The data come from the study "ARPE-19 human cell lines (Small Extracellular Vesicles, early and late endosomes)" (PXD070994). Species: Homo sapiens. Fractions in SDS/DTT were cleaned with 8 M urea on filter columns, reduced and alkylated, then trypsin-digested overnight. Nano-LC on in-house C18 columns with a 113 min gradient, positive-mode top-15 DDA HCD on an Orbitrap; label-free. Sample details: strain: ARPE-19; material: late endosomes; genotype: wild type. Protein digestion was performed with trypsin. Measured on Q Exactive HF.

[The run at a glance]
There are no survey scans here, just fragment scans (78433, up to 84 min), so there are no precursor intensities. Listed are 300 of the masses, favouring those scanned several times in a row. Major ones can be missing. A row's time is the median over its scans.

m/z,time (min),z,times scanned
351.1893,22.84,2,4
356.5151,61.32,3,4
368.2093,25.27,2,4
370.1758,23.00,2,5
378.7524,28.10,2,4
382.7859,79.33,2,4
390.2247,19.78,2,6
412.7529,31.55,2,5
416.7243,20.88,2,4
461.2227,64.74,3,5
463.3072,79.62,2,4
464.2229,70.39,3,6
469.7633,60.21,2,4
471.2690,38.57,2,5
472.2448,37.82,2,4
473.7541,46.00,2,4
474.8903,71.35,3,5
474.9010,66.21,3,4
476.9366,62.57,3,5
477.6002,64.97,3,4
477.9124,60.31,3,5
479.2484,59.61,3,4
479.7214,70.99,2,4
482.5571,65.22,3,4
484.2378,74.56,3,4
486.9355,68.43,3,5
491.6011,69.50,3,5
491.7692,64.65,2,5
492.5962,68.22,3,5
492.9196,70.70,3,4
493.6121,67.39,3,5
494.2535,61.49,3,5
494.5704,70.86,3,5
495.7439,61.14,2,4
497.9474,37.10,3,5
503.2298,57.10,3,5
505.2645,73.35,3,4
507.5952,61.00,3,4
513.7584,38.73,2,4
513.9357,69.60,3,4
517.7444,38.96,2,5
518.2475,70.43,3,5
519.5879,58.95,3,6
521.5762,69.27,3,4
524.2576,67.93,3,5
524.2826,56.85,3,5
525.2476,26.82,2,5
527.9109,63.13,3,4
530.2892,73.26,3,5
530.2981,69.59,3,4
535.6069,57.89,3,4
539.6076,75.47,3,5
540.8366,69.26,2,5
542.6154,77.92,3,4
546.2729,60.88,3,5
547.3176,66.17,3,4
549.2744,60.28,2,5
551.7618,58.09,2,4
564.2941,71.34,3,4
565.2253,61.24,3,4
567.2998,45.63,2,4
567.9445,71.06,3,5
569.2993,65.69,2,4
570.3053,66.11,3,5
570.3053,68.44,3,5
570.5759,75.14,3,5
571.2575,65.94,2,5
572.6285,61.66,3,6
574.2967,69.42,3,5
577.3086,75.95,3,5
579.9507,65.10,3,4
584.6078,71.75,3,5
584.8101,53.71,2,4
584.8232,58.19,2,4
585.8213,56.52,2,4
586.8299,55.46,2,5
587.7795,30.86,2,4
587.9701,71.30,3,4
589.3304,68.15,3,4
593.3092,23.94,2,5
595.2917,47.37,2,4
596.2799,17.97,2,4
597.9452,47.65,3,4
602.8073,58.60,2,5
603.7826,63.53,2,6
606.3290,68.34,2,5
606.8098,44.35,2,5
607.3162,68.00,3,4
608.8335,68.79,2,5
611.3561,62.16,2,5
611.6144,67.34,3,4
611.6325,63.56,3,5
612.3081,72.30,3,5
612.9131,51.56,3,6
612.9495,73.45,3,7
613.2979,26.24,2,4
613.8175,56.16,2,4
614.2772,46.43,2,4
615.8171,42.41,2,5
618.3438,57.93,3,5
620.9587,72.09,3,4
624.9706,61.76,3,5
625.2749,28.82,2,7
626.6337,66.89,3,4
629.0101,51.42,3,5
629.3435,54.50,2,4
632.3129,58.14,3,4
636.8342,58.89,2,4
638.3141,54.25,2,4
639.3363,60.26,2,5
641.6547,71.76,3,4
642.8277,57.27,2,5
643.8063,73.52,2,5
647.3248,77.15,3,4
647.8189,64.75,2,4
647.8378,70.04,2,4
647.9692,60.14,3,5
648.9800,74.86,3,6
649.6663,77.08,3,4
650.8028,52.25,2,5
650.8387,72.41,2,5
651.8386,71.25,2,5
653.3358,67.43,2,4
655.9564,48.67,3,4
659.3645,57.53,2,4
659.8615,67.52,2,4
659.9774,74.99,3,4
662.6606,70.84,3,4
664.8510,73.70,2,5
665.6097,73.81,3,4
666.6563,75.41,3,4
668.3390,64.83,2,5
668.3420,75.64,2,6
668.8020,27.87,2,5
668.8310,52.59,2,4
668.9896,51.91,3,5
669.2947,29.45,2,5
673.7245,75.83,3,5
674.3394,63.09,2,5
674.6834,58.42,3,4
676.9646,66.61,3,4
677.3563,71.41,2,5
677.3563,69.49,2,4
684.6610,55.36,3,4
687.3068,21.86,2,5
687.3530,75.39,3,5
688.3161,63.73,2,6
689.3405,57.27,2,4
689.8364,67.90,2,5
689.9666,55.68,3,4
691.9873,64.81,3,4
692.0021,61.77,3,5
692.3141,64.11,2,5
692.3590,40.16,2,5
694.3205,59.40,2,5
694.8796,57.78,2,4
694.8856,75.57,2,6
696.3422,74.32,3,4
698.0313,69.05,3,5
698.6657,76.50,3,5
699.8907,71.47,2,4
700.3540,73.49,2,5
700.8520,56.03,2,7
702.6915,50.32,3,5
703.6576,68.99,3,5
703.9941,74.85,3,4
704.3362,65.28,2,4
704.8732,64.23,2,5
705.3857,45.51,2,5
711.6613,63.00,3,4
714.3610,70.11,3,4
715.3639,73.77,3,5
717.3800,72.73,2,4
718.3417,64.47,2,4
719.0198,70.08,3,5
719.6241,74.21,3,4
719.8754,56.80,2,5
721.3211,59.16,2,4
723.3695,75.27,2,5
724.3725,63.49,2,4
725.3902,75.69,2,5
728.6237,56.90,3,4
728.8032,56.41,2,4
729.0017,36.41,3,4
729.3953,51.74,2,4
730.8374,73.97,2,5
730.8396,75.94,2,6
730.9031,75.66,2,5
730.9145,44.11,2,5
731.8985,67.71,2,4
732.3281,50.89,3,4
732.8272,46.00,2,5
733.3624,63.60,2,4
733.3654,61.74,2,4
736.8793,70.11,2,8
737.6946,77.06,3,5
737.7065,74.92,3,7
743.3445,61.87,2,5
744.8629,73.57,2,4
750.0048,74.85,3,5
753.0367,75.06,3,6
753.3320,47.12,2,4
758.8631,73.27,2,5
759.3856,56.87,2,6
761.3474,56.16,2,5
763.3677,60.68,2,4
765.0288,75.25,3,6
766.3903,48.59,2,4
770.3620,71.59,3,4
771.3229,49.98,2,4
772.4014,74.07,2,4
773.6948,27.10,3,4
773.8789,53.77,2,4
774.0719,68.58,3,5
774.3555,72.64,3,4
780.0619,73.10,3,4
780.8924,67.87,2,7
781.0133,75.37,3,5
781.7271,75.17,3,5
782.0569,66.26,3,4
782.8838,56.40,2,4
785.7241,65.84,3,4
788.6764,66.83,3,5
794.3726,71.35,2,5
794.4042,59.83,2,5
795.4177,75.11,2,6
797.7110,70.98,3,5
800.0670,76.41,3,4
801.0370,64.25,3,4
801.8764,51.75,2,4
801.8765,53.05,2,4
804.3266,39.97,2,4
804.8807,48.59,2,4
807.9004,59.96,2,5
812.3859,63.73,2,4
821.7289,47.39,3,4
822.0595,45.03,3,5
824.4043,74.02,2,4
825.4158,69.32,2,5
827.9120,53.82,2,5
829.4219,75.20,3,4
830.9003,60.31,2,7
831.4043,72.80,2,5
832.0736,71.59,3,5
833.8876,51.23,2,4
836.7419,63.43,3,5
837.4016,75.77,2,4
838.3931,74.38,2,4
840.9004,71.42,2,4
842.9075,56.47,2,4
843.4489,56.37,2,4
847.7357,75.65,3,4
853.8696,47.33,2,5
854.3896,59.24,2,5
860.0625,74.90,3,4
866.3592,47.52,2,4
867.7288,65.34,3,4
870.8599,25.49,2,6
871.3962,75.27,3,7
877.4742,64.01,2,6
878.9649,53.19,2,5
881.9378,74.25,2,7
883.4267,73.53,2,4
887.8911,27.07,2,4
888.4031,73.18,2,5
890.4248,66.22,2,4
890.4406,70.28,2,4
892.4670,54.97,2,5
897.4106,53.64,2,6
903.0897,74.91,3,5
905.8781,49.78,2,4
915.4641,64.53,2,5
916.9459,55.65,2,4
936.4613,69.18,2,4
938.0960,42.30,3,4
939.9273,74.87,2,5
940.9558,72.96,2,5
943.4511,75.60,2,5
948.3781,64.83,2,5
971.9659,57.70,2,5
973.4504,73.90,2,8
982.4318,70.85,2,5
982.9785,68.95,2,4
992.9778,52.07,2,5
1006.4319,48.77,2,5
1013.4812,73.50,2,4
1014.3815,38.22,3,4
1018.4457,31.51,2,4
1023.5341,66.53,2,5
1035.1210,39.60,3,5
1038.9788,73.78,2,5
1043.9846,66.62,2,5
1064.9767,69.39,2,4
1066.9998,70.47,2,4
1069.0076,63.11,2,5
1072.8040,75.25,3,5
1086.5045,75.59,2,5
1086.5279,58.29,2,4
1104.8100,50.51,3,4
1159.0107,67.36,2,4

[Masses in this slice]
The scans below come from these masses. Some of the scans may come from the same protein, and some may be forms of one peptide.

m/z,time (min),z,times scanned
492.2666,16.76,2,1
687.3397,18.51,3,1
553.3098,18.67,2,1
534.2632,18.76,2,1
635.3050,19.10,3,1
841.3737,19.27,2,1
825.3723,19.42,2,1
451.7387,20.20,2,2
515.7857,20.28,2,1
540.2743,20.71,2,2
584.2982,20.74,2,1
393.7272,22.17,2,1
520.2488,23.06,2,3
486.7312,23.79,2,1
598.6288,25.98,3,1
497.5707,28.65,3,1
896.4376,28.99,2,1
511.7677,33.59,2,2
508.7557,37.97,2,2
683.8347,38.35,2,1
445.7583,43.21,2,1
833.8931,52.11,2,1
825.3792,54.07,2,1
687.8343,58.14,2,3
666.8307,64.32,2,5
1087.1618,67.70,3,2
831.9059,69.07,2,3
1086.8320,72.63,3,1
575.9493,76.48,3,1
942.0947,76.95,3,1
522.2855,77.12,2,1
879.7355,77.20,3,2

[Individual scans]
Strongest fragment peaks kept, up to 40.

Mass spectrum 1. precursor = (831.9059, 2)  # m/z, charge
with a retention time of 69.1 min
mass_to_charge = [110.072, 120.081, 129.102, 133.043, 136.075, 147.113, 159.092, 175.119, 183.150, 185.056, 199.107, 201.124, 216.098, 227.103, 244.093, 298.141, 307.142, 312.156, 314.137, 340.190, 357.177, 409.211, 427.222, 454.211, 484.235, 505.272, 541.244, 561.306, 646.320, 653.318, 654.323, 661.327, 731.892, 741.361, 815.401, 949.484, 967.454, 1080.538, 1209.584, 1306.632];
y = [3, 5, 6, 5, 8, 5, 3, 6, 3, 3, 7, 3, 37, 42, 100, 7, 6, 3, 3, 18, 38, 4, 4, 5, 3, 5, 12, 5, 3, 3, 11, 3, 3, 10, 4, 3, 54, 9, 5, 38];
Peptide: NEIPEIPESISFC(+57.02)K
Match confidence: firm
Other contenders: n/a
What each peak is: 147.11 [y1 +K] | 307.14 [y2 +C(+57.02)] | 454.21 [y3 +F] | 541.24 [y4 +S] | 654.32 [y5 +I] | 741.36 [y6 +S] | 967.45 [y8 +PE] | 484.24 [y8²⁺] | 1080.54 [y9 +I] | 1306.63 [y11 +PE] | 244.09 [b2 +NE] | 357.18 [b3 +I] | 129.10 [y1-H2O] | 216.10 [a2] | 199.11 [internal PE-CO] | 201.12 [internal SI] | 227.10 [internal PE] | 314.14 [internal PES] | 653.32 [internal PEIPES] | 120.08 [immonium F] | 133.04 [immonium C(cam)]

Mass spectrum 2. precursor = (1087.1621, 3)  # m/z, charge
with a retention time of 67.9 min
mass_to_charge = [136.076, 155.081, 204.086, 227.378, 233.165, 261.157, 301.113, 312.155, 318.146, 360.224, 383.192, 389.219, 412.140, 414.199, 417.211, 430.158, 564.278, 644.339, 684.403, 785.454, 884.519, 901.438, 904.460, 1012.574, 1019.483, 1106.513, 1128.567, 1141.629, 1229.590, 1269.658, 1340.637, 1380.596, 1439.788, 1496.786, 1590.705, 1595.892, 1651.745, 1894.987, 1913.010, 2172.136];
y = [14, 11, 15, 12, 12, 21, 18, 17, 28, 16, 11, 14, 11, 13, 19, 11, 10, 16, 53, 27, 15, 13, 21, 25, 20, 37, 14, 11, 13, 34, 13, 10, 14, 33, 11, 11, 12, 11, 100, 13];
Peptide: EEGNPVASLGHSEAETPVDAYSN(+0.98)GQAALMGEK
Match confidence: tentative
Other contenders: n/a
What each peak is: 904.46 [y9] | 1019.48 [y10 +N(+0.98)] | 1106.51 [y11 +S] | 1340.64 [y13 +AY] | 1651.75 [y16 +PVD] | 430.16 [b4] | 412.14 [b4-H2O] | 1590.71 [b16-H2O] | 136.08 [immonium Y]

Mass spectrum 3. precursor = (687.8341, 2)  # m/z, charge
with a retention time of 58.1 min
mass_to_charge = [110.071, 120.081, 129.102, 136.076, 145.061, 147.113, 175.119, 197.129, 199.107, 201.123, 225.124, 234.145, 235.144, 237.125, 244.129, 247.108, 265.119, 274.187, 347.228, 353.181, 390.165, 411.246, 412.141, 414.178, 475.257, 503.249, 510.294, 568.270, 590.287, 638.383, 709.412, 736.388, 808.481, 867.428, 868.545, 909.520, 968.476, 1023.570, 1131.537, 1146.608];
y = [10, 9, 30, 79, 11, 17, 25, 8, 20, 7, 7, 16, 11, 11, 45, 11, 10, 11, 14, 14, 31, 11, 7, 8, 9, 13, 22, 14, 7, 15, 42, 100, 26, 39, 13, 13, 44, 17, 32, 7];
Peptide: SGVYTMPEYLSK
Match confidence: firm
Other contenders: n/a
What each peak is: 147.11 [y1 +K] | 234.15 [y2 +S] | 347.23 [y3 +L] | 510.29 [y4 +Y] | 736.39 [y6 +PE] | 867.43 [y7 +M] | 968.48 [y8 +T] | 1131.54 [y9 +Y] | 145.06 [b2 +SG] | 244.13 [b3 +V] | 129.10 [y1-H2O] | 201.12 [internal LS] | 237.13 [internal YT-CO] | 247.11 [internal YT-H2O] | 265.12 [internal YT] | 390.17 [internal PEY] | 503.25 [internal PEYL] | 136.08 [immonium Y]

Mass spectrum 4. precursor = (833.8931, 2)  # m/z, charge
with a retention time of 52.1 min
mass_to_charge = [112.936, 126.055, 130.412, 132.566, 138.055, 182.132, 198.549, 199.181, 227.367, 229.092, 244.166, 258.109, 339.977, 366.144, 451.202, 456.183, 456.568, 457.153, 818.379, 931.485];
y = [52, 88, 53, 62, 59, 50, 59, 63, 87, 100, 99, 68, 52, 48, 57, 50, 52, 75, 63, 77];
Peptide: QETDYVLNNGFNPR
Match confidence: tentative
Other contenders: n/a
What each peak is: 818.38 [y7] | 931.49 [y8 +L] | 258.11 [b2 +QE] | 457.15 [b4-NH3]

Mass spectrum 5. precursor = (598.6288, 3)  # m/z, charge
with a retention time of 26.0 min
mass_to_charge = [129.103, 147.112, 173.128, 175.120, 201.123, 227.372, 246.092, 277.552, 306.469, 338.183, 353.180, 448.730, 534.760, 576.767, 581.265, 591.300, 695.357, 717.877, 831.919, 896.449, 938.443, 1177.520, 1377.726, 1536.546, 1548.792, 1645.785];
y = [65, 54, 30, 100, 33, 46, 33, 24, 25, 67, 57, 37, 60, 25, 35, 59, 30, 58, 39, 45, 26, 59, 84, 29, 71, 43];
Peptide: MNNGPVLGHEEEVGRR
Match confidence: good
Other contenders: n/a
What each peak is: 175.12 [y1 +R] | 534.76 [y9²⁺] | 591.30 [y10²⁺ +L] | 1377.73 [y12 +PV] | 717.88 [y13²⁺ +G] | 1548.79 [y14 +N] | 831.92 [y15²⁺ +N] | 246.09 [b2 +MN]

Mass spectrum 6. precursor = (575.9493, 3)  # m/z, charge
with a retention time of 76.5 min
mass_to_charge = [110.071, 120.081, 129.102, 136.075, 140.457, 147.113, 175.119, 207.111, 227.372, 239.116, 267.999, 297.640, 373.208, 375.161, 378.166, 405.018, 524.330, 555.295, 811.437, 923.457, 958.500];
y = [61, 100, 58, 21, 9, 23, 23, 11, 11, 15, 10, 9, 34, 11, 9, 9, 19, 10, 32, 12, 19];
Peptide: no reliable match

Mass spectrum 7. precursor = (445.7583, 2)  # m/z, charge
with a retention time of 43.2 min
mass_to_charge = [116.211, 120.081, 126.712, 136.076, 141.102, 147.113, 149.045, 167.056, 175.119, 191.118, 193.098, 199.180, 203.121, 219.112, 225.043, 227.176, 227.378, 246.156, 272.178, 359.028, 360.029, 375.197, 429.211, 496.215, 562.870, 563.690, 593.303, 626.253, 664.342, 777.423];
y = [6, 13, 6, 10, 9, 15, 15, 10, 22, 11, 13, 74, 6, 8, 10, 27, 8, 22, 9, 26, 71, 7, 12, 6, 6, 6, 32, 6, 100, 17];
Peptide: LLAFAEAR
Match confidence: firm
Other contenders: n/a
What each peak is: 175.12 [y1 +R] | 246.16 [y2 +A] | 375.20 [y3 +E] | 593.30 [y5 +FA] | 664.34 [y6 +A] | 777.42 [y7 +L] | 227.18 [b2 +LL] | 429.21 [y4-NH3] | 199.18 [a2] | 191.12 [internal AF-CO] | 219.11 [internal AF] | 120.08 [immonium F]

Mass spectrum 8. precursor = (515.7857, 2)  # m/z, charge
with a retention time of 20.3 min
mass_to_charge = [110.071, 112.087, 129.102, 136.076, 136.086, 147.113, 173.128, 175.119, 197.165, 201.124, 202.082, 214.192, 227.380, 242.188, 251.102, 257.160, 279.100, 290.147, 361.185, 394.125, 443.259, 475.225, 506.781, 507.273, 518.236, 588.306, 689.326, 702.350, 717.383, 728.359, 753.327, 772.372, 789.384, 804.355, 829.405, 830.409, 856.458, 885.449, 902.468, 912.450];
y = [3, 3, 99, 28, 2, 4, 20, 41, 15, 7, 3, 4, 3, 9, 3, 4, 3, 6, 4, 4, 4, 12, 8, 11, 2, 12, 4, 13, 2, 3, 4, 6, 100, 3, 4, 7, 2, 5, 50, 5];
Peptide: KLSNLNADR
Match confidence: firm
Other contenders: n/a
What each peak is: 175.12 [y1 +R] | 290.15 [y2 +D] | 361.19 [y3 +A] | 475.23 [y4 +N] | 588.31 [y5 +L] | 702.35 [y6 +N] | 789.38 [y7 +S] | 902.47 [y8 +L] | 242.19 [b2 +KL] | 443.26 [b4 +SN] | 856.46 [b8] | 772.37 [y7-NH3] | 885.45 [y8-NH3] | 214.19 [a2] | 506.78 [parent-H2O²⁺] | 507.27 [parent-NH3²⁺] | 173.13 [internal LS-CO] | 201.12 [internal LS] | 202.08 [internal SN] | 112.09 [immonium R-NH3]

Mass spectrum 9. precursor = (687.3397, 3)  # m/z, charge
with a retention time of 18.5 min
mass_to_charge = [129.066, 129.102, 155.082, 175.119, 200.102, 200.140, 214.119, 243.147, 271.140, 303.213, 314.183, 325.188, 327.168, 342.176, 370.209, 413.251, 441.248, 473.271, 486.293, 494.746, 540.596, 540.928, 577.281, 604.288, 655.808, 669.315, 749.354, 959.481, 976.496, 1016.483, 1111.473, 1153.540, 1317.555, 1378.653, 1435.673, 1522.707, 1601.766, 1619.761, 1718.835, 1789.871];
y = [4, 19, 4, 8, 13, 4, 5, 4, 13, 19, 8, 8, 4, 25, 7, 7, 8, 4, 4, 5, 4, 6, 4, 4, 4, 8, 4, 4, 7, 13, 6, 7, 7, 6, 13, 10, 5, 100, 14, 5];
Peptide: GAAAAVPSGPGAHGGGGGGGAQDKR
Match confidence: firm
Other contenders: n/a
What each peak is: 175.12 [y1 +R] | 303.21 [y2 +K] | 1016.48 [y12] | 1153.54 [y13 +H] | 577.28 [y13²⁺] | 1378.65 [y16 +PGA] | 1435.67 [y17 +G] | 1522.71 [y18 +S] | 1619.76 [y19 +P] | 1718.84 [y20 +V] | 1789.87 [y21 +A] | 129.07 [b2 +GA] | 200.10 [b3 +A] | 271.14 [b4 +A] | 342.18 [b5 +A] | 441.25 [b6 +V] | 604.29 [y14-NH3²⁺] | 1601.77 [y19-H2O] | 243.15 [a4] | 314.18 [a5] | 413.25 [a6] | 155.08 [internal GP] | 214.12 [internal AAA]

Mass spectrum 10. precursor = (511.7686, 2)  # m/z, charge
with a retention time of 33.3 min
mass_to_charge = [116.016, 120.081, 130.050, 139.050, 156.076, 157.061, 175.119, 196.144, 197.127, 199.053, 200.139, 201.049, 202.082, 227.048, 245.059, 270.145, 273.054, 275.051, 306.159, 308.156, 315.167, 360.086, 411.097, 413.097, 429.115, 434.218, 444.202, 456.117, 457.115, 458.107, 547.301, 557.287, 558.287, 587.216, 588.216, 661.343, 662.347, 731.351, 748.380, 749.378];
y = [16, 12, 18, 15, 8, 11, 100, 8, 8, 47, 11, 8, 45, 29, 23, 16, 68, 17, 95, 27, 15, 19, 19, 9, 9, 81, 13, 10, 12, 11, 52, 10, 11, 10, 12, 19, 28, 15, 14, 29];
Peptide: no peptide assigned

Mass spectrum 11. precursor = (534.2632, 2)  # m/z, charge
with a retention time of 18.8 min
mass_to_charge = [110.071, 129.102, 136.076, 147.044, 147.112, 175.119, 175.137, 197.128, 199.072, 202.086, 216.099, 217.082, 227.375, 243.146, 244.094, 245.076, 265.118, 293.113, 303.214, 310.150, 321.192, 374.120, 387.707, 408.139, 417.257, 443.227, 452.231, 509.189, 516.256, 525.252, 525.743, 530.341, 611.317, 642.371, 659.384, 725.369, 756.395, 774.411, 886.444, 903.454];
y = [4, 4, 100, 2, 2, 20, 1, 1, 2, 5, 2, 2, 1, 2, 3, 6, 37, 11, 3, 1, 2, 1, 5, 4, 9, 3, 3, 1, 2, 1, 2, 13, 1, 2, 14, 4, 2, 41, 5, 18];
Peptide: YEDEINKR selected as M+1
Match confidence: good
Other contenders: n/a
What each peak is: 175.12 [y1 +R] | 303.21 [y2 +K] | 417.26 [y3 +N] | 530.34 [y4 +I] | 659.38 [y5 +E] | 774.41 [y6 +D] | 387.71 [y6²⁺] | 903.45 [y7 +E] | 452.23 [y7²⁺] | 293.11 [b2 +YE] | 408.14 [b3 +D] | 321.19 [y5-H2O²⁺] | 756.40 [y6-H2O] | 443.23 [y7-H2O²⁺] | 265.12 [a2] | 525.25 [parent-NH3²⁺] | 217.08 [internal ED-CO] | 243.15 [internal NK] | 245.08 [internal ED] | 374.12 [internal EDE] | 136.08 [immonium Y]

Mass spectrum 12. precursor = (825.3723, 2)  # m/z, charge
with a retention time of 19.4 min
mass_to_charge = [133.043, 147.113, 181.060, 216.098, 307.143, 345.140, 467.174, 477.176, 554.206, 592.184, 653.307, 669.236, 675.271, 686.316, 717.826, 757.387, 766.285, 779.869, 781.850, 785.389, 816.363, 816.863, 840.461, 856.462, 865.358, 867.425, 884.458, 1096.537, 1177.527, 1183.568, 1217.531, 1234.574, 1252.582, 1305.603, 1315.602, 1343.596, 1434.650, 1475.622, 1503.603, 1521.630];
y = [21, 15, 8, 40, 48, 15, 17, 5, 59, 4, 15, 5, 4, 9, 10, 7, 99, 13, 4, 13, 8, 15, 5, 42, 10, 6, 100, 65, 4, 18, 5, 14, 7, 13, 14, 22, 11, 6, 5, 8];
Peptide: SQEAGGRVVPDSC(+57.02)C(+57.02)K
Match confidence: firm
Other contenders: n/a
What each peak is: 147.11 [y1 +K] | 307.14 [y2 +C(+57.02)] | 467.17 [y3 +C(+57.02)] | 554.21 [y4 +S] | 669.24 [y5 +D] | 766.29 [y6 +P] | 865.36 [y7 +V] | 1234.57 [y11] | 1305.60 [y12 +A] | 653.31 [y12²⁺] | 1434.65 [y13 +E] | 717.83 [y13²⁺] | 781.85 [y14²⁺ +Q] | 216.10 [b2 +SQ] | 345.14 [b3 +E] | 686.32 [b7] | 785.39 [b8 +V] | 884.46 [b9 +V] | 1096.54 [b11 +PD] | 1183.57 [b12 +S] | 1343.60 [b13 +C(+57.02)] | 1217.53 [y11-NH3] | 867.43 [b9-NH3] | 856.46 [a9] | 1315.60 [a13] | 816.36 [parent-H2O²⁺] | 816.86 [parent-NH3²⁺] | 133.04 [immonium C(cam)]

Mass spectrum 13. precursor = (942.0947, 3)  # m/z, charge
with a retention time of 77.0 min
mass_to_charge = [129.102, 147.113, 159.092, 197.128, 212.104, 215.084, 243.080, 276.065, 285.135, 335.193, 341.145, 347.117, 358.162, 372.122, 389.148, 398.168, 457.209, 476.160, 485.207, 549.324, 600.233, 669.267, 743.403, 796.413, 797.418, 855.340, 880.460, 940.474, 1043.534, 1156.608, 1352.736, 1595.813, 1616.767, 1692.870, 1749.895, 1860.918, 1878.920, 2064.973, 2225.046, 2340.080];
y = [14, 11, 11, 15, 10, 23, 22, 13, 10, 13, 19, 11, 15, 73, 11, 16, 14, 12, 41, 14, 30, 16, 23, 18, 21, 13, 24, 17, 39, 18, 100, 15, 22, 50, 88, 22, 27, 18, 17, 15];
Peptide: C(+39.99)VELDC(+57.02)WEGPGGEPVIYHGHTLTSK
Match confidence: fair
Other contenders: n/a
What each peak is: 147.11 [y1 +K] | 335.19 [y3 +TS] | 549.32 [y5 +TL] | 743.40 [y7 +GH] | 880.46 [y8 +H] | 1043.53 [y9 +Y] | 1156.61 [y10 +I] | 1352.74 [y12 +PV] | 1595.81 [y15 +GGE] | 1692.87 [y16 +P] | 1749.90 [y17 +G] | 1878.92 [y18 +E] | 2225.05 [y20 +C(+57.02)W] | 2340.08 [y21 +D] | 243.08 [b2 +C(+39.99)V] | 372.12 [b3 +E] | 485.21 [b4 +L] | 600.23 [b5 +D] | 129.10 [y1-H2O] | 159.09 [y3-H2O²⁺] | 1860.92 [y18-H2O] | 215.08 [a2] | 457.21 [a4] | 197.13 [internal PV] | 212.10 [internal GPG] | 276.07 [internal DC(+57.02)] | 341.15 [internal EGPG] | 347.12 [internal C(+57.02)W] | 358.16 [internal ELD] | 389.15 [internal LDC(+57.02)] | 476.16 [internal C(+57.02)WE]

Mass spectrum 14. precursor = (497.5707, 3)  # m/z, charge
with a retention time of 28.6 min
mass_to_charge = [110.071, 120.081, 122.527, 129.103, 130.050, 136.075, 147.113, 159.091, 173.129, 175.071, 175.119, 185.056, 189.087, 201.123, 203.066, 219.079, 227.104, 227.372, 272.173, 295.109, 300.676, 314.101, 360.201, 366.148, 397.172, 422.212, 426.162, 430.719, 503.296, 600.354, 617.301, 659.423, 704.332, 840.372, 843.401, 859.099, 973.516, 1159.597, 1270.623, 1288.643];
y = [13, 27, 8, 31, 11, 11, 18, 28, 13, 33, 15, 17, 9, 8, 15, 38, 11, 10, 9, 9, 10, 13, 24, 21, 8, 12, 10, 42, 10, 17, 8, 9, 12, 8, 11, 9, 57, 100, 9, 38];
Peptide: DSEWIRSQEAGGR
Match confidence: firm
Other contenders: n/a
What each peak is: 175.12 [y1 +R] | 360.20 [y4 +AGG] | 617.30 [y6 +QE] | 704.33 [y7 +S] | 430.72 [y8²⁺ +R] | 973.52 [y9 +I] | 1159.60 [y10 +W] | 1288.64 [y11 +E] | 203.07 [b2 +DS] | 843.40 [y8-NH3] | 422.21 [y8-NH3²⁺] | 1270.62 [y11-H2O] | 185.06 [b2-H2O] | 314.10 [b3-H2O] | 175.07 [a2] | 159.09 [immonium W]

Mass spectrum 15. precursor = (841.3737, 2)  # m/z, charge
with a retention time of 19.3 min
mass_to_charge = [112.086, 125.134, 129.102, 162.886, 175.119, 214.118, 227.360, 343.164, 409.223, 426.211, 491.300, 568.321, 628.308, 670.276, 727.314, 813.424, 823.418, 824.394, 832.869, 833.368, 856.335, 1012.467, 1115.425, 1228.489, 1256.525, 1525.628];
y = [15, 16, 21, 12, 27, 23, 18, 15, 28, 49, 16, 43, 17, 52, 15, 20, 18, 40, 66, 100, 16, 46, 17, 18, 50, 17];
Peptide: RGPDEDGEEEAAPGPR
Match confidence: firm
Other contenders: n/a
What each peak is: 175.12 [y1 +R] | 568.32 [y6] | 1012.47 [y10] | 1525.63 [y15] | 426.21 [b4] | 670.28 [b6 +ED] | 727.31 [b7 +G] | 856.34 [b8 +E] | 1256.53 [b12] | 409.22 [y4-NH3] | 832.87 [parent-NH3²⁺] | 112.09 [immonium R-NH3] | 833.37 [parent-NH3²⁺ 13C]

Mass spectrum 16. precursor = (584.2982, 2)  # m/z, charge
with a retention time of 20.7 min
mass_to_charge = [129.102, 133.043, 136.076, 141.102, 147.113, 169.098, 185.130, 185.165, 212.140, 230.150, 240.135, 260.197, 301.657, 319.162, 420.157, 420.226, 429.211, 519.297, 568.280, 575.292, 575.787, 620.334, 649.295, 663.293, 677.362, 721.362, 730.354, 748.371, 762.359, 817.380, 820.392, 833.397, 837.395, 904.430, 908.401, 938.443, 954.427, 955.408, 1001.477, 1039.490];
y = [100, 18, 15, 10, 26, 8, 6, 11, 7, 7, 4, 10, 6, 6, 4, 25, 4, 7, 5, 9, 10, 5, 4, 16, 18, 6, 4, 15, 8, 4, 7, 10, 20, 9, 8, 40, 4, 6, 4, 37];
Peptide: KTTC(+57.02)GTVC(+57.02)LK
Match confidence: firm
Other contenders: n/a
What each peak is: 147.11 [y1 +K] | 260.20 [y2 +L] | 420.23 [y3 +C(+57.02)] | 519.30 [y4 +V] | 620.33 [y5 +T] | 677.36 [y6 +G] | 837.40 [y7 +C(+57.02)] | 938.44 [y8 +T] | 1039.49 [y9 +T] | 230.15 [b2 +KT] | 649.30 [b6] | 748.37 [b7 +V] | 908.40 [b8 +C(+57.02)] | 129.10 [y1-H2O] | 212.14 [b2-H2O] | 730.35 [b7-H2O] | 575.29 [parent-H2O²⁺] | 575.79 [parent-NH3²⁺] | 420.16 [internal TTC(+57.02)G] | 133.04 [immonium C(cam)]

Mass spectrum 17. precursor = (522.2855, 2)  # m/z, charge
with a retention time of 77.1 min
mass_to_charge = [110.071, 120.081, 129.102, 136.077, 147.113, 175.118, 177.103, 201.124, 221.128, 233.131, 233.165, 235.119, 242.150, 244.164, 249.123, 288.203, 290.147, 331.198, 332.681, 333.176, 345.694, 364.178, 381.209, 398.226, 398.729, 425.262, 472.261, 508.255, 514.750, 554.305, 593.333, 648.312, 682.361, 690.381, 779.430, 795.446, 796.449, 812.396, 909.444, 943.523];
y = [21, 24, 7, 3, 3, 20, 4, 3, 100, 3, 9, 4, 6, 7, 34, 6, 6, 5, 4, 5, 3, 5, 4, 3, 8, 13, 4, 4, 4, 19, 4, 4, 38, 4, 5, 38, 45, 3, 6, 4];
Peptide: TFIQEHLR
Match confidence: firm
Other contenders: n/a
What each peak is: 175.12 [y1 +R] | 288.20 [y2 +L] | 425.26 [y3 +H] | 554.31 [y4 +E] | 682.36 [y5 +Q] | 795.45 [y6 +I] | 398.23 [y6²⁺] | 249.12 [b2 +TF] | 332.68 [y5-H2O²⁺] | 333.18 [y5-NH3²⁺] | 221.13 [a2] | 242.15 [internal IQ] | 508.26 [internal IQEH] | 110.07 [immonium H] | 120.08 [immonium F]

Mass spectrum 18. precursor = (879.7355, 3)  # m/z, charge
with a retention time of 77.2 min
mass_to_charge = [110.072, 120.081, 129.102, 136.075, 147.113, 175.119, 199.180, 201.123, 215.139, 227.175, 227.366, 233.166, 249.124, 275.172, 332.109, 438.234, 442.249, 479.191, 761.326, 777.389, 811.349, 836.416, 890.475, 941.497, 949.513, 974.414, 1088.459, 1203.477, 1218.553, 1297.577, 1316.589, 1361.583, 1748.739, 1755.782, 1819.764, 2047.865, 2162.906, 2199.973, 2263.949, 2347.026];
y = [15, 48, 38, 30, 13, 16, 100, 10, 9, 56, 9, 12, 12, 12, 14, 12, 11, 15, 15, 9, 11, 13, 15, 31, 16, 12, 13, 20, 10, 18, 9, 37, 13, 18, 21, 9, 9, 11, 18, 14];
Peptide: ILFTDDIAC(+57.02)INPEHC(+57.02)M(+15.99)LVC(+57.02)GSR
Match confidence: good
Other contenders: n/a
What each peak is: 175.12 [y1 +R] | 1361.58 [y11] | 1748.74 [y14 +C(+57.02)IN] | 1819.76 [y15 +A] | 2047.87 [y17 +DI] | 2162.91 [y18 +D] | 2263.95 [y19 +T] | 227.18 [b2 +IL] | 1297.58 [y11-CH4SO] | 2347.03 [y20-CH4SO] | 199.18 [a2] | 249.12 [internal FT] | 332.11 [internal TDD] | 110.07 [immonium H] | 120.08 [immonium F]

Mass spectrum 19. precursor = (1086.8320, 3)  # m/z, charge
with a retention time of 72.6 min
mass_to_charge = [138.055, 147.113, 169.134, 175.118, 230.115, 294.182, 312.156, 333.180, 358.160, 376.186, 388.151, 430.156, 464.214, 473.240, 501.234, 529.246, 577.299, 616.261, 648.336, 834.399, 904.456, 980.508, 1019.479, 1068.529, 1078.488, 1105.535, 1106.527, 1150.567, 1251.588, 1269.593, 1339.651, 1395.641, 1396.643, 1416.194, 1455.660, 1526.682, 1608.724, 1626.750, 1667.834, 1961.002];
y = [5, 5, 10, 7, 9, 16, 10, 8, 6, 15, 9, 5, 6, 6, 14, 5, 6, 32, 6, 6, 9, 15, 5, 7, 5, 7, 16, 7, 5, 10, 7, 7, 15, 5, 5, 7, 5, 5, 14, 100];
Peptide: EEGNPVASLGHSEAETPVDAYSNGQAALMGEK
Match confidence: good
Other contenders: n/a
What each peak is: 147.11 [y1 +K] | 333.18 [y3 +GE] | 464.21 [y4 +M] | 577.30 [y5 +L] | 648.34 [y6 +A] | 904.46 [y9 +GQA] | 1105.54 [y11 +SN] | 1339.65 [y13 +AY] | 430.16 [b4] | 1608.72 [b16] | 501.23 [y10-NH3²⁺] | 1251.59 [y12-NH3]

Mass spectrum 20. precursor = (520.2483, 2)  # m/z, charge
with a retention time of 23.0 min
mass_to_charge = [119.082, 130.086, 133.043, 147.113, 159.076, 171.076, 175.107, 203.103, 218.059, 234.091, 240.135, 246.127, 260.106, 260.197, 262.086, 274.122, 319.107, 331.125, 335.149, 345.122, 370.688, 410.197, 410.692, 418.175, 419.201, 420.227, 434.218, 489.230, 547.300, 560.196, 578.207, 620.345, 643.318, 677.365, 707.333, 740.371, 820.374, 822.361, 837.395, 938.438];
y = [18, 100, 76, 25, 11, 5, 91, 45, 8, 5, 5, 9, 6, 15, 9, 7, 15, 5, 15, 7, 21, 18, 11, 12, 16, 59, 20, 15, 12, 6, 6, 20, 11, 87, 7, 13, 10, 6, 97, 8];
Against scan 16, the neutral mass is about 128.10 Da lighter. Shared peaks include that scan's y1, y2, y3, y5, y6, y7 and y8.
Peptide: TTC(+57.02)GTVC(+57.02)LK
Match confidence: firm
Other contenders: n/a
What each peak is: 147.11 [y1 +K] | 260.20 [y2 +L] | 420.23 [y3 +C(+57.02)] | 620.35 [y5 +TV] | 677.37 [y6 +G] | 837.40 [y7 +C(+57.02)] | 419.20 [y7²⁺] | 938.44 [y8 +T] | 203.10 [b2 +TT] | 130.09 [y1-NH3] | 820.37 [y7-NH3] | 410.20 [y7-H2O²⁺] | 410.69 [y7-NH3²⁺] | 345.12 [b3-H2O] | 175.11 [a2] | 159.08 [internal GT] | 218.06 [internal C(+57.02)G] | 234.09 [internal TC(+57.02)-CO] | 246.13 [internal C(+57.02)L-CO] | 260.11 [internal VC(+57.02)] | 262.09 [internal TC(+57.02)] | 274.12 [internal C(+57.02)L] | 319.11 [internal TC(+57.02)G] | 418.18 [internal C(+57.02)GTV] | 133.04 [immonium C(cam)]
Probable co-eluting peptide: ESDC(+57.02)LVC(+57.02)R/2 at m/z 519.72, with 335.15 [y2] | 434.22 [y3] | 547.30 [y4] | 707.33 [y5] | 822.36 [y6]

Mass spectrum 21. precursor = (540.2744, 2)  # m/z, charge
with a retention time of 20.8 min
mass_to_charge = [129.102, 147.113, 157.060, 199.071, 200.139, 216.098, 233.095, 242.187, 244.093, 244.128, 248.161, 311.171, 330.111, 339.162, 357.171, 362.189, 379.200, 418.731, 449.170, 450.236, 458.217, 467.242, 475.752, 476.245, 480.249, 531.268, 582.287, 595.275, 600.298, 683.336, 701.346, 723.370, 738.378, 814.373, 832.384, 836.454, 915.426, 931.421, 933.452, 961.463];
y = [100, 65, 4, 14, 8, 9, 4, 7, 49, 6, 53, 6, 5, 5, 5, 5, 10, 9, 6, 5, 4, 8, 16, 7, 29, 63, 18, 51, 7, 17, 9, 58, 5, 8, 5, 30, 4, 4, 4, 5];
Peptide: ENLKDTMTK
Match confidence: firm
Other contenders: n/a
What each peak is: 147.11 [y1 +K] | 248.16 [y2 +T] | 379.20 [y3 +M] | 480.25 [y4 +T] | 595.28 [y5 +D] | 723.37 [y6 +K] | 362.19 [y6²⁺] | 836.45 [y7 +L] | 418.73 [y7²⁺] | 475.75 [y8²⁺ +N] | 244.09 [b2 +EN] | 600.30 [b5 +LKD] | 701.35 [b6 +T] | 832.38 [b7 +M] | 129.10 [y1-H2O] | 467.24 [y8-NH3²⁺] | 339.16 [b3-H2O] | 582.29 [b5-H2O] | 683.34 [b6-H2O] | 814.37 [b7-H2O] | 915.43 [b8-H2O] | 458.22 [b8-H2O²⁺] | 216.10 [a2] | 531.27 [parent-H2O²⁺] | 233.10 [internal TM] | 242.19 [internal LK] | 244.13 [internal KD] | 449.17 [internal DTMT]

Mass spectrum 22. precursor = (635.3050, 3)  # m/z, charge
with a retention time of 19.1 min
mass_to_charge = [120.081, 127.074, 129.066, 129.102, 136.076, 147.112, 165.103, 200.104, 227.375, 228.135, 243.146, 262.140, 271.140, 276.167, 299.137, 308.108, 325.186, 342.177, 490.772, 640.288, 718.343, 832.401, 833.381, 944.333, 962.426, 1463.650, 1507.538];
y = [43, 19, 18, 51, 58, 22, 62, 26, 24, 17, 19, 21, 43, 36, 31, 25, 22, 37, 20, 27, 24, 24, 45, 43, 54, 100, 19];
Compared with scan 9, the neutral mass is about 156.10 Da lighter. Recurring here: scan 9's b2, b3, b4 and b5. Shifted by that mass: that scan's y2 to 147.11 (y1 here), y19 to 1463.65 (y18 here).
Peptide: GAAAAVPSGPGAHGGGGGGGAQDK
Match confidence: good
Other contenders: n/a
What each peak is: 147.11 [y1 +K] | 262.14 [y2 +D] | 640.29 [y16²⁺] | 1463.65 [y18 +PS] | 129.07 [b2 +GA] | 200.10 [b3 +A] | 271.14 [b4 +A] | 342.18 [b5 +A] | 129.10 [y1-H2O] | 243.15 [a4] | 299.14 [internal SGPG]

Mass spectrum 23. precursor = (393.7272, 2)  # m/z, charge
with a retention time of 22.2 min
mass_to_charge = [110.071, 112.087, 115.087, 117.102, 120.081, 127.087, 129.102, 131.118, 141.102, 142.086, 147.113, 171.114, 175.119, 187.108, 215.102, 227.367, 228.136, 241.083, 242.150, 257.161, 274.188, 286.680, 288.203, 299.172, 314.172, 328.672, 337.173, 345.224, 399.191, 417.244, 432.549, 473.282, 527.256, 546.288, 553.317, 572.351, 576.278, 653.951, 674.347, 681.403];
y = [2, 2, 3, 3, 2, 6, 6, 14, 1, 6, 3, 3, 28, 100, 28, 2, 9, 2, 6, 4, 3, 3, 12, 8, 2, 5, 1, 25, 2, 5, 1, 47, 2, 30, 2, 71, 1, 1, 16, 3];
Peptide: DVVQAVR
Match confidence: firm
Other contenders: n/a
What each peak is: 175.12 [y1 +R] | 274.19 [y2 +V] | 345.22 [y3 +A] | 473.28 [y4 +Q] | 572.35 [y5 +V] | 286.68 [y5²⁺] | 215.10 [b2 +DV] | 314.17 [b3 +V] | 257.16 [y2-NH3] | 187.11 [a2] | 171.11 [internal AV] | 228.14 [internal VQ] | 299.17 [internal VQA] | 112.09 [immonium R-NH3]

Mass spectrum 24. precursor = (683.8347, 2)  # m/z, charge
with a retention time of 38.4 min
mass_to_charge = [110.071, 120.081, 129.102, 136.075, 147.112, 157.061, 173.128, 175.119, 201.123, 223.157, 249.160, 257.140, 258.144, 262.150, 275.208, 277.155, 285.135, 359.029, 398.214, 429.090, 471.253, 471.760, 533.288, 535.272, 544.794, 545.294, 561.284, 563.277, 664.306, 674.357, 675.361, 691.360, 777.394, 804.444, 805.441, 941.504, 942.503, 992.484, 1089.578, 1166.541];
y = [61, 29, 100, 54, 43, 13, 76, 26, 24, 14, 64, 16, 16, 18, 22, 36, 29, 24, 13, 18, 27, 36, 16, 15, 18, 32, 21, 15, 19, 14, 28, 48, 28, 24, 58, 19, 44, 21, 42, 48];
Peptide: SLSSSQLEC(+57.02)LSR
Match confidence: firm
Other contenders: n/a
What each peak is: 175.12 [y1 +R] | 262.15 [y2 +S] | 535.27 [y4 +C(+57.02)L] | 664.31 [y5 +E] | 777.39 [y6 +L] | 992.48 [y8 +SQ] | 1166.54 [y10 +SS] | 201.12 [b2 +SL] | 173.13 [a2]

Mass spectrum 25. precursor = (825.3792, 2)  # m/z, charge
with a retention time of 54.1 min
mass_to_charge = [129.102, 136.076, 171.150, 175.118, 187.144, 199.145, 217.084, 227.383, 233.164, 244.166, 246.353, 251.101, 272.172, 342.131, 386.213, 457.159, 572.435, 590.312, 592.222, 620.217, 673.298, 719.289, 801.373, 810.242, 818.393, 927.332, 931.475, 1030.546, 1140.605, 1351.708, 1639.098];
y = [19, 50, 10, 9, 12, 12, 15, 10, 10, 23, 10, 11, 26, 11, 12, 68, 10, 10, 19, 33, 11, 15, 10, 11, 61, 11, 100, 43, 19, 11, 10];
Peptide: (-17.03)-QETDYVLNNGFNPR
Match confidence: firm
Other contenders: n/a
What each peak is: 175.12 [y1 +R] | 272.17 [y2 +P] | 386.21 [y3 +N] | 590.31 [y5 +GF] | 818.39 [y7 +NN] | 931.48 [y8 +L] | 1030.55 [y9 +V] | 342.13 [b3 +(-17.03)-QET] | 457.16 [b4 +D] | 620.22 [b5 +Y] | 719.29 [b6 +V] | 801.37 [y7-NH3] | 592.22 [a5] | 217.08 [internal TD] | 136.08 [immonium Y]

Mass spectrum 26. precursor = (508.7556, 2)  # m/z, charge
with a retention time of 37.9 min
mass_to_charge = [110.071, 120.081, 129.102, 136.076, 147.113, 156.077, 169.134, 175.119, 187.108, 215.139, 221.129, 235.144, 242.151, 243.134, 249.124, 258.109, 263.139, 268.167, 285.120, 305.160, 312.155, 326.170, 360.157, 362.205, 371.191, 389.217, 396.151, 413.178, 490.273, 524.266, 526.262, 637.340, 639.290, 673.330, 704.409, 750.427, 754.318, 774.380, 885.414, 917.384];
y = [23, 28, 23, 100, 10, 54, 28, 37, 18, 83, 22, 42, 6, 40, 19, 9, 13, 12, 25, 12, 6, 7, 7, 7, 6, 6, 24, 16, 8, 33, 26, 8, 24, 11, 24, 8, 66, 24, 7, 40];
Peptide: LETFIQEH
Match confidence: firm
Other contenders: n/a
What each peak is: 156.08 [y1 +H] | 285.12 [y2 +E] | 413.18 [y3 +Q] | 526.26 [y4 +I] | 673.33 [y5 +F] | 774.38 [y6 +T] | 243.13 [b2 +LE] | 396.15 [y3-NH3] | 885.41 [y7-H2O] | 326.17 [b3-H2O] | 215.14 [a2] | 362.21 [internal TFI] | 371.19 [internal IQE] | 389.22 [internal FIQ] | 110.07 [immonium H] | 120.08 [immonium F]

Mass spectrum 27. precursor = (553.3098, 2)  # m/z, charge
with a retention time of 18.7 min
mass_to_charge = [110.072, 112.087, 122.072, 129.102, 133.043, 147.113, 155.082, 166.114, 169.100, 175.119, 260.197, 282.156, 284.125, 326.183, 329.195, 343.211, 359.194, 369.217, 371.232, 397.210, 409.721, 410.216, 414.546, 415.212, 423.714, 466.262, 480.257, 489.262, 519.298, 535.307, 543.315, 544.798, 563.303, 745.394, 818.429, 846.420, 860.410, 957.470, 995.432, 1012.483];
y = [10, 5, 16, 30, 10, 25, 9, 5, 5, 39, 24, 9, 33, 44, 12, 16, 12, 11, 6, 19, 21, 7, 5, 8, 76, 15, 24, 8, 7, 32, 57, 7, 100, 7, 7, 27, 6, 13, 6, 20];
Peptide: RATPHPGELK
Match confidence: good
Other contenders: n/a
What each peak is: 147.11 [y1 +K] | 260.20 [y2 +L] | 543.32 [y5 +PGE] | 329.20 [b3 +RAT] | 563.30 [b5 +PH] | 282.16 [b5²⁺] | 359.19 [b7²⁺ +PG] | 846.42 [b8 +E] | 423.71 [b8²⁺] | 480.26 [b9²⁺ +L] | 129.10 [y1-H2O] | 371.23 [y3-H2O] | 535.31 [a5] | 818.43 [a8] | 544.80 [parent-NH3²⁺] | 155.08 [internal PG] | 284.13 [internal PGE] | 397.21 [internal PGEL] | 110.07 [immonium H] | 112.09 [immonium R-NH3]

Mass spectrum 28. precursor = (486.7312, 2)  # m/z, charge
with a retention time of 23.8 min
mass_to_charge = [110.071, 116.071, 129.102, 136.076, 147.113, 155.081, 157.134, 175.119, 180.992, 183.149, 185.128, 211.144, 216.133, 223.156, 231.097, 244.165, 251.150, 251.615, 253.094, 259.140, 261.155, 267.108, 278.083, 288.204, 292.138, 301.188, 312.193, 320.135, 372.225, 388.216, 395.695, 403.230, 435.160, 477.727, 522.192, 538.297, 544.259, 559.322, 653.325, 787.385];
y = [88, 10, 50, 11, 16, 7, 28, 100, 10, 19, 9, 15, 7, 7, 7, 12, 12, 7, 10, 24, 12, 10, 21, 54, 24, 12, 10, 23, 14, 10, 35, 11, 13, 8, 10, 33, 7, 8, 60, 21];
Peptide: (-17.03)-QAHDSLYR
Match confidence: firm
Other contenders: n/a
What each peak is: 175.12 [y1 +R] | 538.30 [y4 +SLY] | 653.33 [y5 +D] | 395.70 [y6²⁺ +H] | 320.14 [b3 +(-17.03)-QAH] | 435.16 [b4 +D] | 522.19 [b5 +S] | 155.08 [a2] | 292.14 [a3] | 477.73 [parent-H2O²⁺] | 253.09 [internal HD] | 110.07 [immonium H] | 136.08 [immonium Y]

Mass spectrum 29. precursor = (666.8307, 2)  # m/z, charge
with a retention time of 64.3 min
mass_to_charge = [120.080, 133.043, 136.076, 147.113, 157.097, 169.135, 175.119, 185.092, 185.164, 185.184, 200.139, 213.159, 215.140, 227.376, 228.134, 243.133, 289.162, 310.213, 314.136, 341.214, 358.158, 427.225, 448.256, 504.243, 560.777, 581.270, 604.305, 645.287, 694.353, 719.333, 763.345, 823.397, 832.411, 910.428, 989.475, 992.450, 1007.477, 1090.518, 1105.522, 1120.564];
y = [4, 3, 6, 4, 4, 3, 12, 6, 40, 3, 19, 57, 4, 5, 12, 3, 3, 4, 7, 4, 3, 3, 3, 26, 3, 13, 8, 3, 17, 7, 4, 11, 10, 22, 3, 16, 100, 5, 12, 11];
Peptide: NLLC(+57.02)LDVSENR
Match confidence: firm
Other contenders: n/a
What each peak is: 175.12 [y1 +R] | 289.16 [y2 +N] | 604.31 [y5 +VSE] | 719.33 [y6 +D] | 832.41 [y7 +L] | 992.45 [y8 +C(+57.02)] | 1105.52 [y9 +L] | 228.13 [b2 +NL] | 341.21 [b3 +L] | 200.14 [a2] | 133.04 [immonium C(cam)]

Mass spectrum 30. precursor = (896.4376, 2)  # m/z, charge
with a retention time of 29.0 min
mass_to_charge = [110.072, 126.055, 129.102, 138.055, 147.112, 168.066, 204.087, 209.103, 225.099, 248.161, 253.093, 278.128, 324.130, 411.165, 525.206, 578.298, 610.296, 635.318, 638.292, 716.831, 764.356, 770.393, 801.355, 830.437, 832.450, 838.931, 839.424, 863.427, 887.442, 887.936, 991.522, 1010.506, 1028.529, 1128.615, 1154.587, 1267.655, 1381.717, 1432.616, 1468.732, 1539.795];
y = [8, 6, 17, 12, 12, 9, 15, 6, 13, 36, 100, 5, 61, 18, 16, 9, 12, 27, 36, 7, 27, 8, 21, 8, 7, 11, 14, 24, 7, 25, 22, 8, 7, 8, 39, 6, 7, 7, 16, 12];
Peptide: DHASNIYKVEGGC(+57.02)ITK
Match confidence: firm
Other contenders: n/a
What each peak is: 147.11 [y1 +K] | 248.16 [y2 +T] | 578.30 [y5 +GC(+57.02)I] | 635.32 [y6 +G] | 764.36 [y7 +E] | 863.43 [y8 +V] | 991.52 [y9 +K] | 1154.59 [y10 +Y] | 1267.66 [y11 +I] | 1381.72 [y12 +N] | 1468.73 [y13 +S] | 1539.80 [y14 +A] | 770.39 [y14²⁺] | 838.93 [y15²⁺ +H] | 253.09 [b2 +DH] | 324.13 [b3 +A] | 411.17 [b4 +S] | 525.21 [b5 +N] | 638.29 [b6 +I] | 801.36 [b7 +Y] | 1028.53 [b9 +KV] | 129.10 [y1-H2O] | 1010.51 [b9-H2O] | 225.10 [a2] | 610.30 [a6] | 887.44 [parent-H2O²⁺] | 887.94 [parent-NH3²⁺] | 209.10 [internal HA] | 110.07 [immonium H]

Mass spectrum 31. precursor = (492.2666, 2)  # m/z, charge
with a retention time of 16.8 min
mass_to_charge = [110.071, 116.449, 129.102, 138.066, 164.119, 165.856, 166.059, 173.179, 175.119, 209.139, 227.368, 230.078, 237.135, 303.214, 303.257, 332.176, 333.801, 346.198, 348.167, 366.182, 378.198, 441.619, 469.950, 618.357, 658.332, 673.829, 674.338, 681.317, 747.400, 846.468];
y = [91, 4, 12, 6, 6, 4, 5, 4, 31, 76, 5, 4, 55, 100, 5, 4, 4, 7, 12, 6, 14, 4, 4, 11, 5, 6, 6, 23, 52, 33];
Peptide: HVESIDKR
Match confidence: firm
Other contenders: n/a
What each peak is: 175.12 [y1 +R] | 303.21 [y2 +K] | 618.36 [y5 +SID] | 747.40 [y6 +E] | 846.47 [y7 +V] | 237.14 [b2 +HV] | 681.32 [b6] | 348.17 [b3-H2O] | 209.14 [a2] | 110.07 [immonium H]

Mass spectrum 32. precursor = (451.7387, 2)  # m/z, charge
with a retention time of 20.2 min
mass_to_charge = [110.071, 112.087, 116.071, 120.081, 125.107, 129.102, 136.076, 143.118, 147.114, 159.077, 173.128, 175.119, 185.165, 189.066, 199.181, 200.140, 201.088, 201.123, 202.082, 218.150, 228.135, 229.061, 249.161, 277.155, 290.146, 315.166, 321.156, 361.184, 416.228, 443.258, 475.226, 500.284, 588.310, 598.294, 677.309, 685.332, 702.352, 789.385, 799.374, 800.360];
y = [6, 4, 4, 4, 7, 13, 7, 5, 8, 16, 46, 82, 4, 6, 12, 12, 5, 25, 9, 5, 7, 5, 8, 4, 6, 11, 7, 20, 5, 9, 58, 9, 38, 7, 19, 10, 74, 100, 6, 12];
Relative to scan 8, the neutral mass is about 128.09 Da lighter. Shared peaks include scan 8's y1, y2, y3, y4, y5, y6 and y7. Shifted by that mass: scan 8's b4 to 315.17 (b3 here).
Peptide: LSNLNADR
Match confidence: firm
Other contenders: n/a
What each peak is: 175.12 [y1 +R] | 290.15 [y2 +D] | 361.18 [y3 +A] | 475.23 [y4 +N] | 588.31 [y5 +L] | 702.35 [y6 +N] | 789.39 [y7 +S] | 201.12 [b2 +LS] | 315.17 [b3 +N] | 685.33 [y6-NH3] | 173.13 [a2] | 200.14 [internal NL-CO] | 202.08 [internal SN] | 228.14 [internal NL] | 112.09 [immonium R-NH3]

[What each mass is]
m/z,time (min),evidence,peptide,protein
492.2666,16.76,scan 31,HVESIDKR,LRRC1
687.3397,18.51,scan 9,GAAAAVPSGPGAHGGGGGGGAQDKR,KCTD8
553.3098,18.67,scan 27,RATPHPGELK,LRRC1
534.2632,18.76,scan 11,YEDEINKR selected as M+1,"KRT1 (or a close relative), a contaminant"
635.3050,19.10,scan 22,GAAAAVPSGPGAHGGGGGGGAQDK,KCTD8
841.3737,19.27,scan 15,RGPDEDGEEEAAPGPR,TTYH3
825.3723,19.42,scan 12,SQEAGGRVVPDSC(+57.02)C(+57.02)K,CD151
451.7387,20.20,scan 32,LSNLNADR,LRRC1
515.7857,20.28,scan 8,KLSNLNADR,LRRC1
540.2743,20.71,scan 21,ENLKDTMTK,CD151
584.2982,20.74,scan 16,KTTC(+57.02)GTVC(+57.02)LK,CD151
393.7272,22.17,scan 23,DVVQAVR,PLCD3
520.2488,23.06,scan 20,TTC(+57.02)GTVC(+57.02)LK,CD151
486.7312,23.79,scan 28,(-17.03)-QAHDSLYR,TTYH3
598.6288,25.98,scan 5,MNNGPVLGHEEEVGRR,ST3GAL6
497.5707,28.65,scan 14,DSEWIRSQEAGGR,CD151
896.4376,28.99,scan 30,DHASNIYKVEGGC(+57.02)ITK,CD151
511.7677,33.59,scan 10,unassigned,-
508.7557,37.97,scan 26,LETFIQEH,CD151
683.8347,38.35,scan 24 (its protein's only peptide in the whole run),SLSSSQLEC(+57.02)LSR,ZDHHC23 (rests on one peptide)
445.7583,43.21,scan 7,LLAFAEAR,NEU1 (or a close relative)
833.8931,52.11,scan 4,QETDYVLNNGFNPR (uncertain),"PLCD3, if the peptide is right"
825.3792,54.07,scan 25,(-17.03)-QETDYVLNNGFNPR,PLCD3
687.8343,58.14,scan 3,SGVYTMPEYLSK,SLC5A3
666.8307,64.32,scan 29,NLLC(+57.02)LDVSENR,LRRC1
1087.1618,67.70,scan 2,EEGNPVASLGHSEAETPVDAYSN(+0.98)GQAALMGEK (uncertain),"SLC5A3, if the peptide is right"
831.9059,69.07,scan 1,NEIPEIPESISFC(+57.02)K,LRRC1
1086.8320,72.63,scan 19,EEGNPVASLGHSEAETPVDAYSNGQAALMGEK,SLC5A3
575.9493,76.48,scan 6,unassigned,-
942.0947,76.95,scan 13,C(+39.99)VELDC(+57.02)WEGPGGEPVIYHGHTLTSK (uncertain),"PLCD3, if the peptide is right"
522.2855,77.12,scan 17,TFIQEHLR,CD151
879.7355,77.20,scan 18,ILFTDDIAC(+57.02)INPEHC(+57.02)M(+15.99)LVC(+57.02)GSR,SLC5A3

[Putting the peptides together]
- Scans 1, 8, 27, 29, 31 and 32: 6 peptides of Leucine-rich repeat-containing protein 1 (LRRC1, Q9BTT6). These scans cover residues 13-20, 92-105, 221-231, 313-321 and 478-487 of its 524 residues.
- Scans 3, 18 and 19: 3 peptides of Sodium/myo-inositol cotransporter (SLC5A3, P53794). These scans cover residues 104-115, 322-343 and 611-642 of its 718 residues. Scan 2 may belong here too.
- Scans 9 and 22: 2 peptides of BTB/POZ domain-containing protein KCTD8 (KCTD8, Q6ZWB6). These scans cover residues 181-205 of its 473 residues.
- Scans 12, 14, 16, 17, 20, 21, 26 and 30: 8 peptides of CD151 antigen (CD151, P48509). These scans cover residues 8-17, 124-132, 166-186 and 196-221 of its 253 residues.
- Scans 15 and 28: 2 peptides of Protein tweety homolog 3 (TTYH3, Q9C0H2). These scans cover residues 417-440 of its 523 residues.
- Scans 23 and 25: 2 peptides of 1-phosphatidylinositol 4,5-bisphosphate phosphodiesterase delta-3 (PLCD3, Q8N3E9). These scans cover residues 409-415 and 702-715 of its 789 residues. Scans 4 and 13 may belong here too.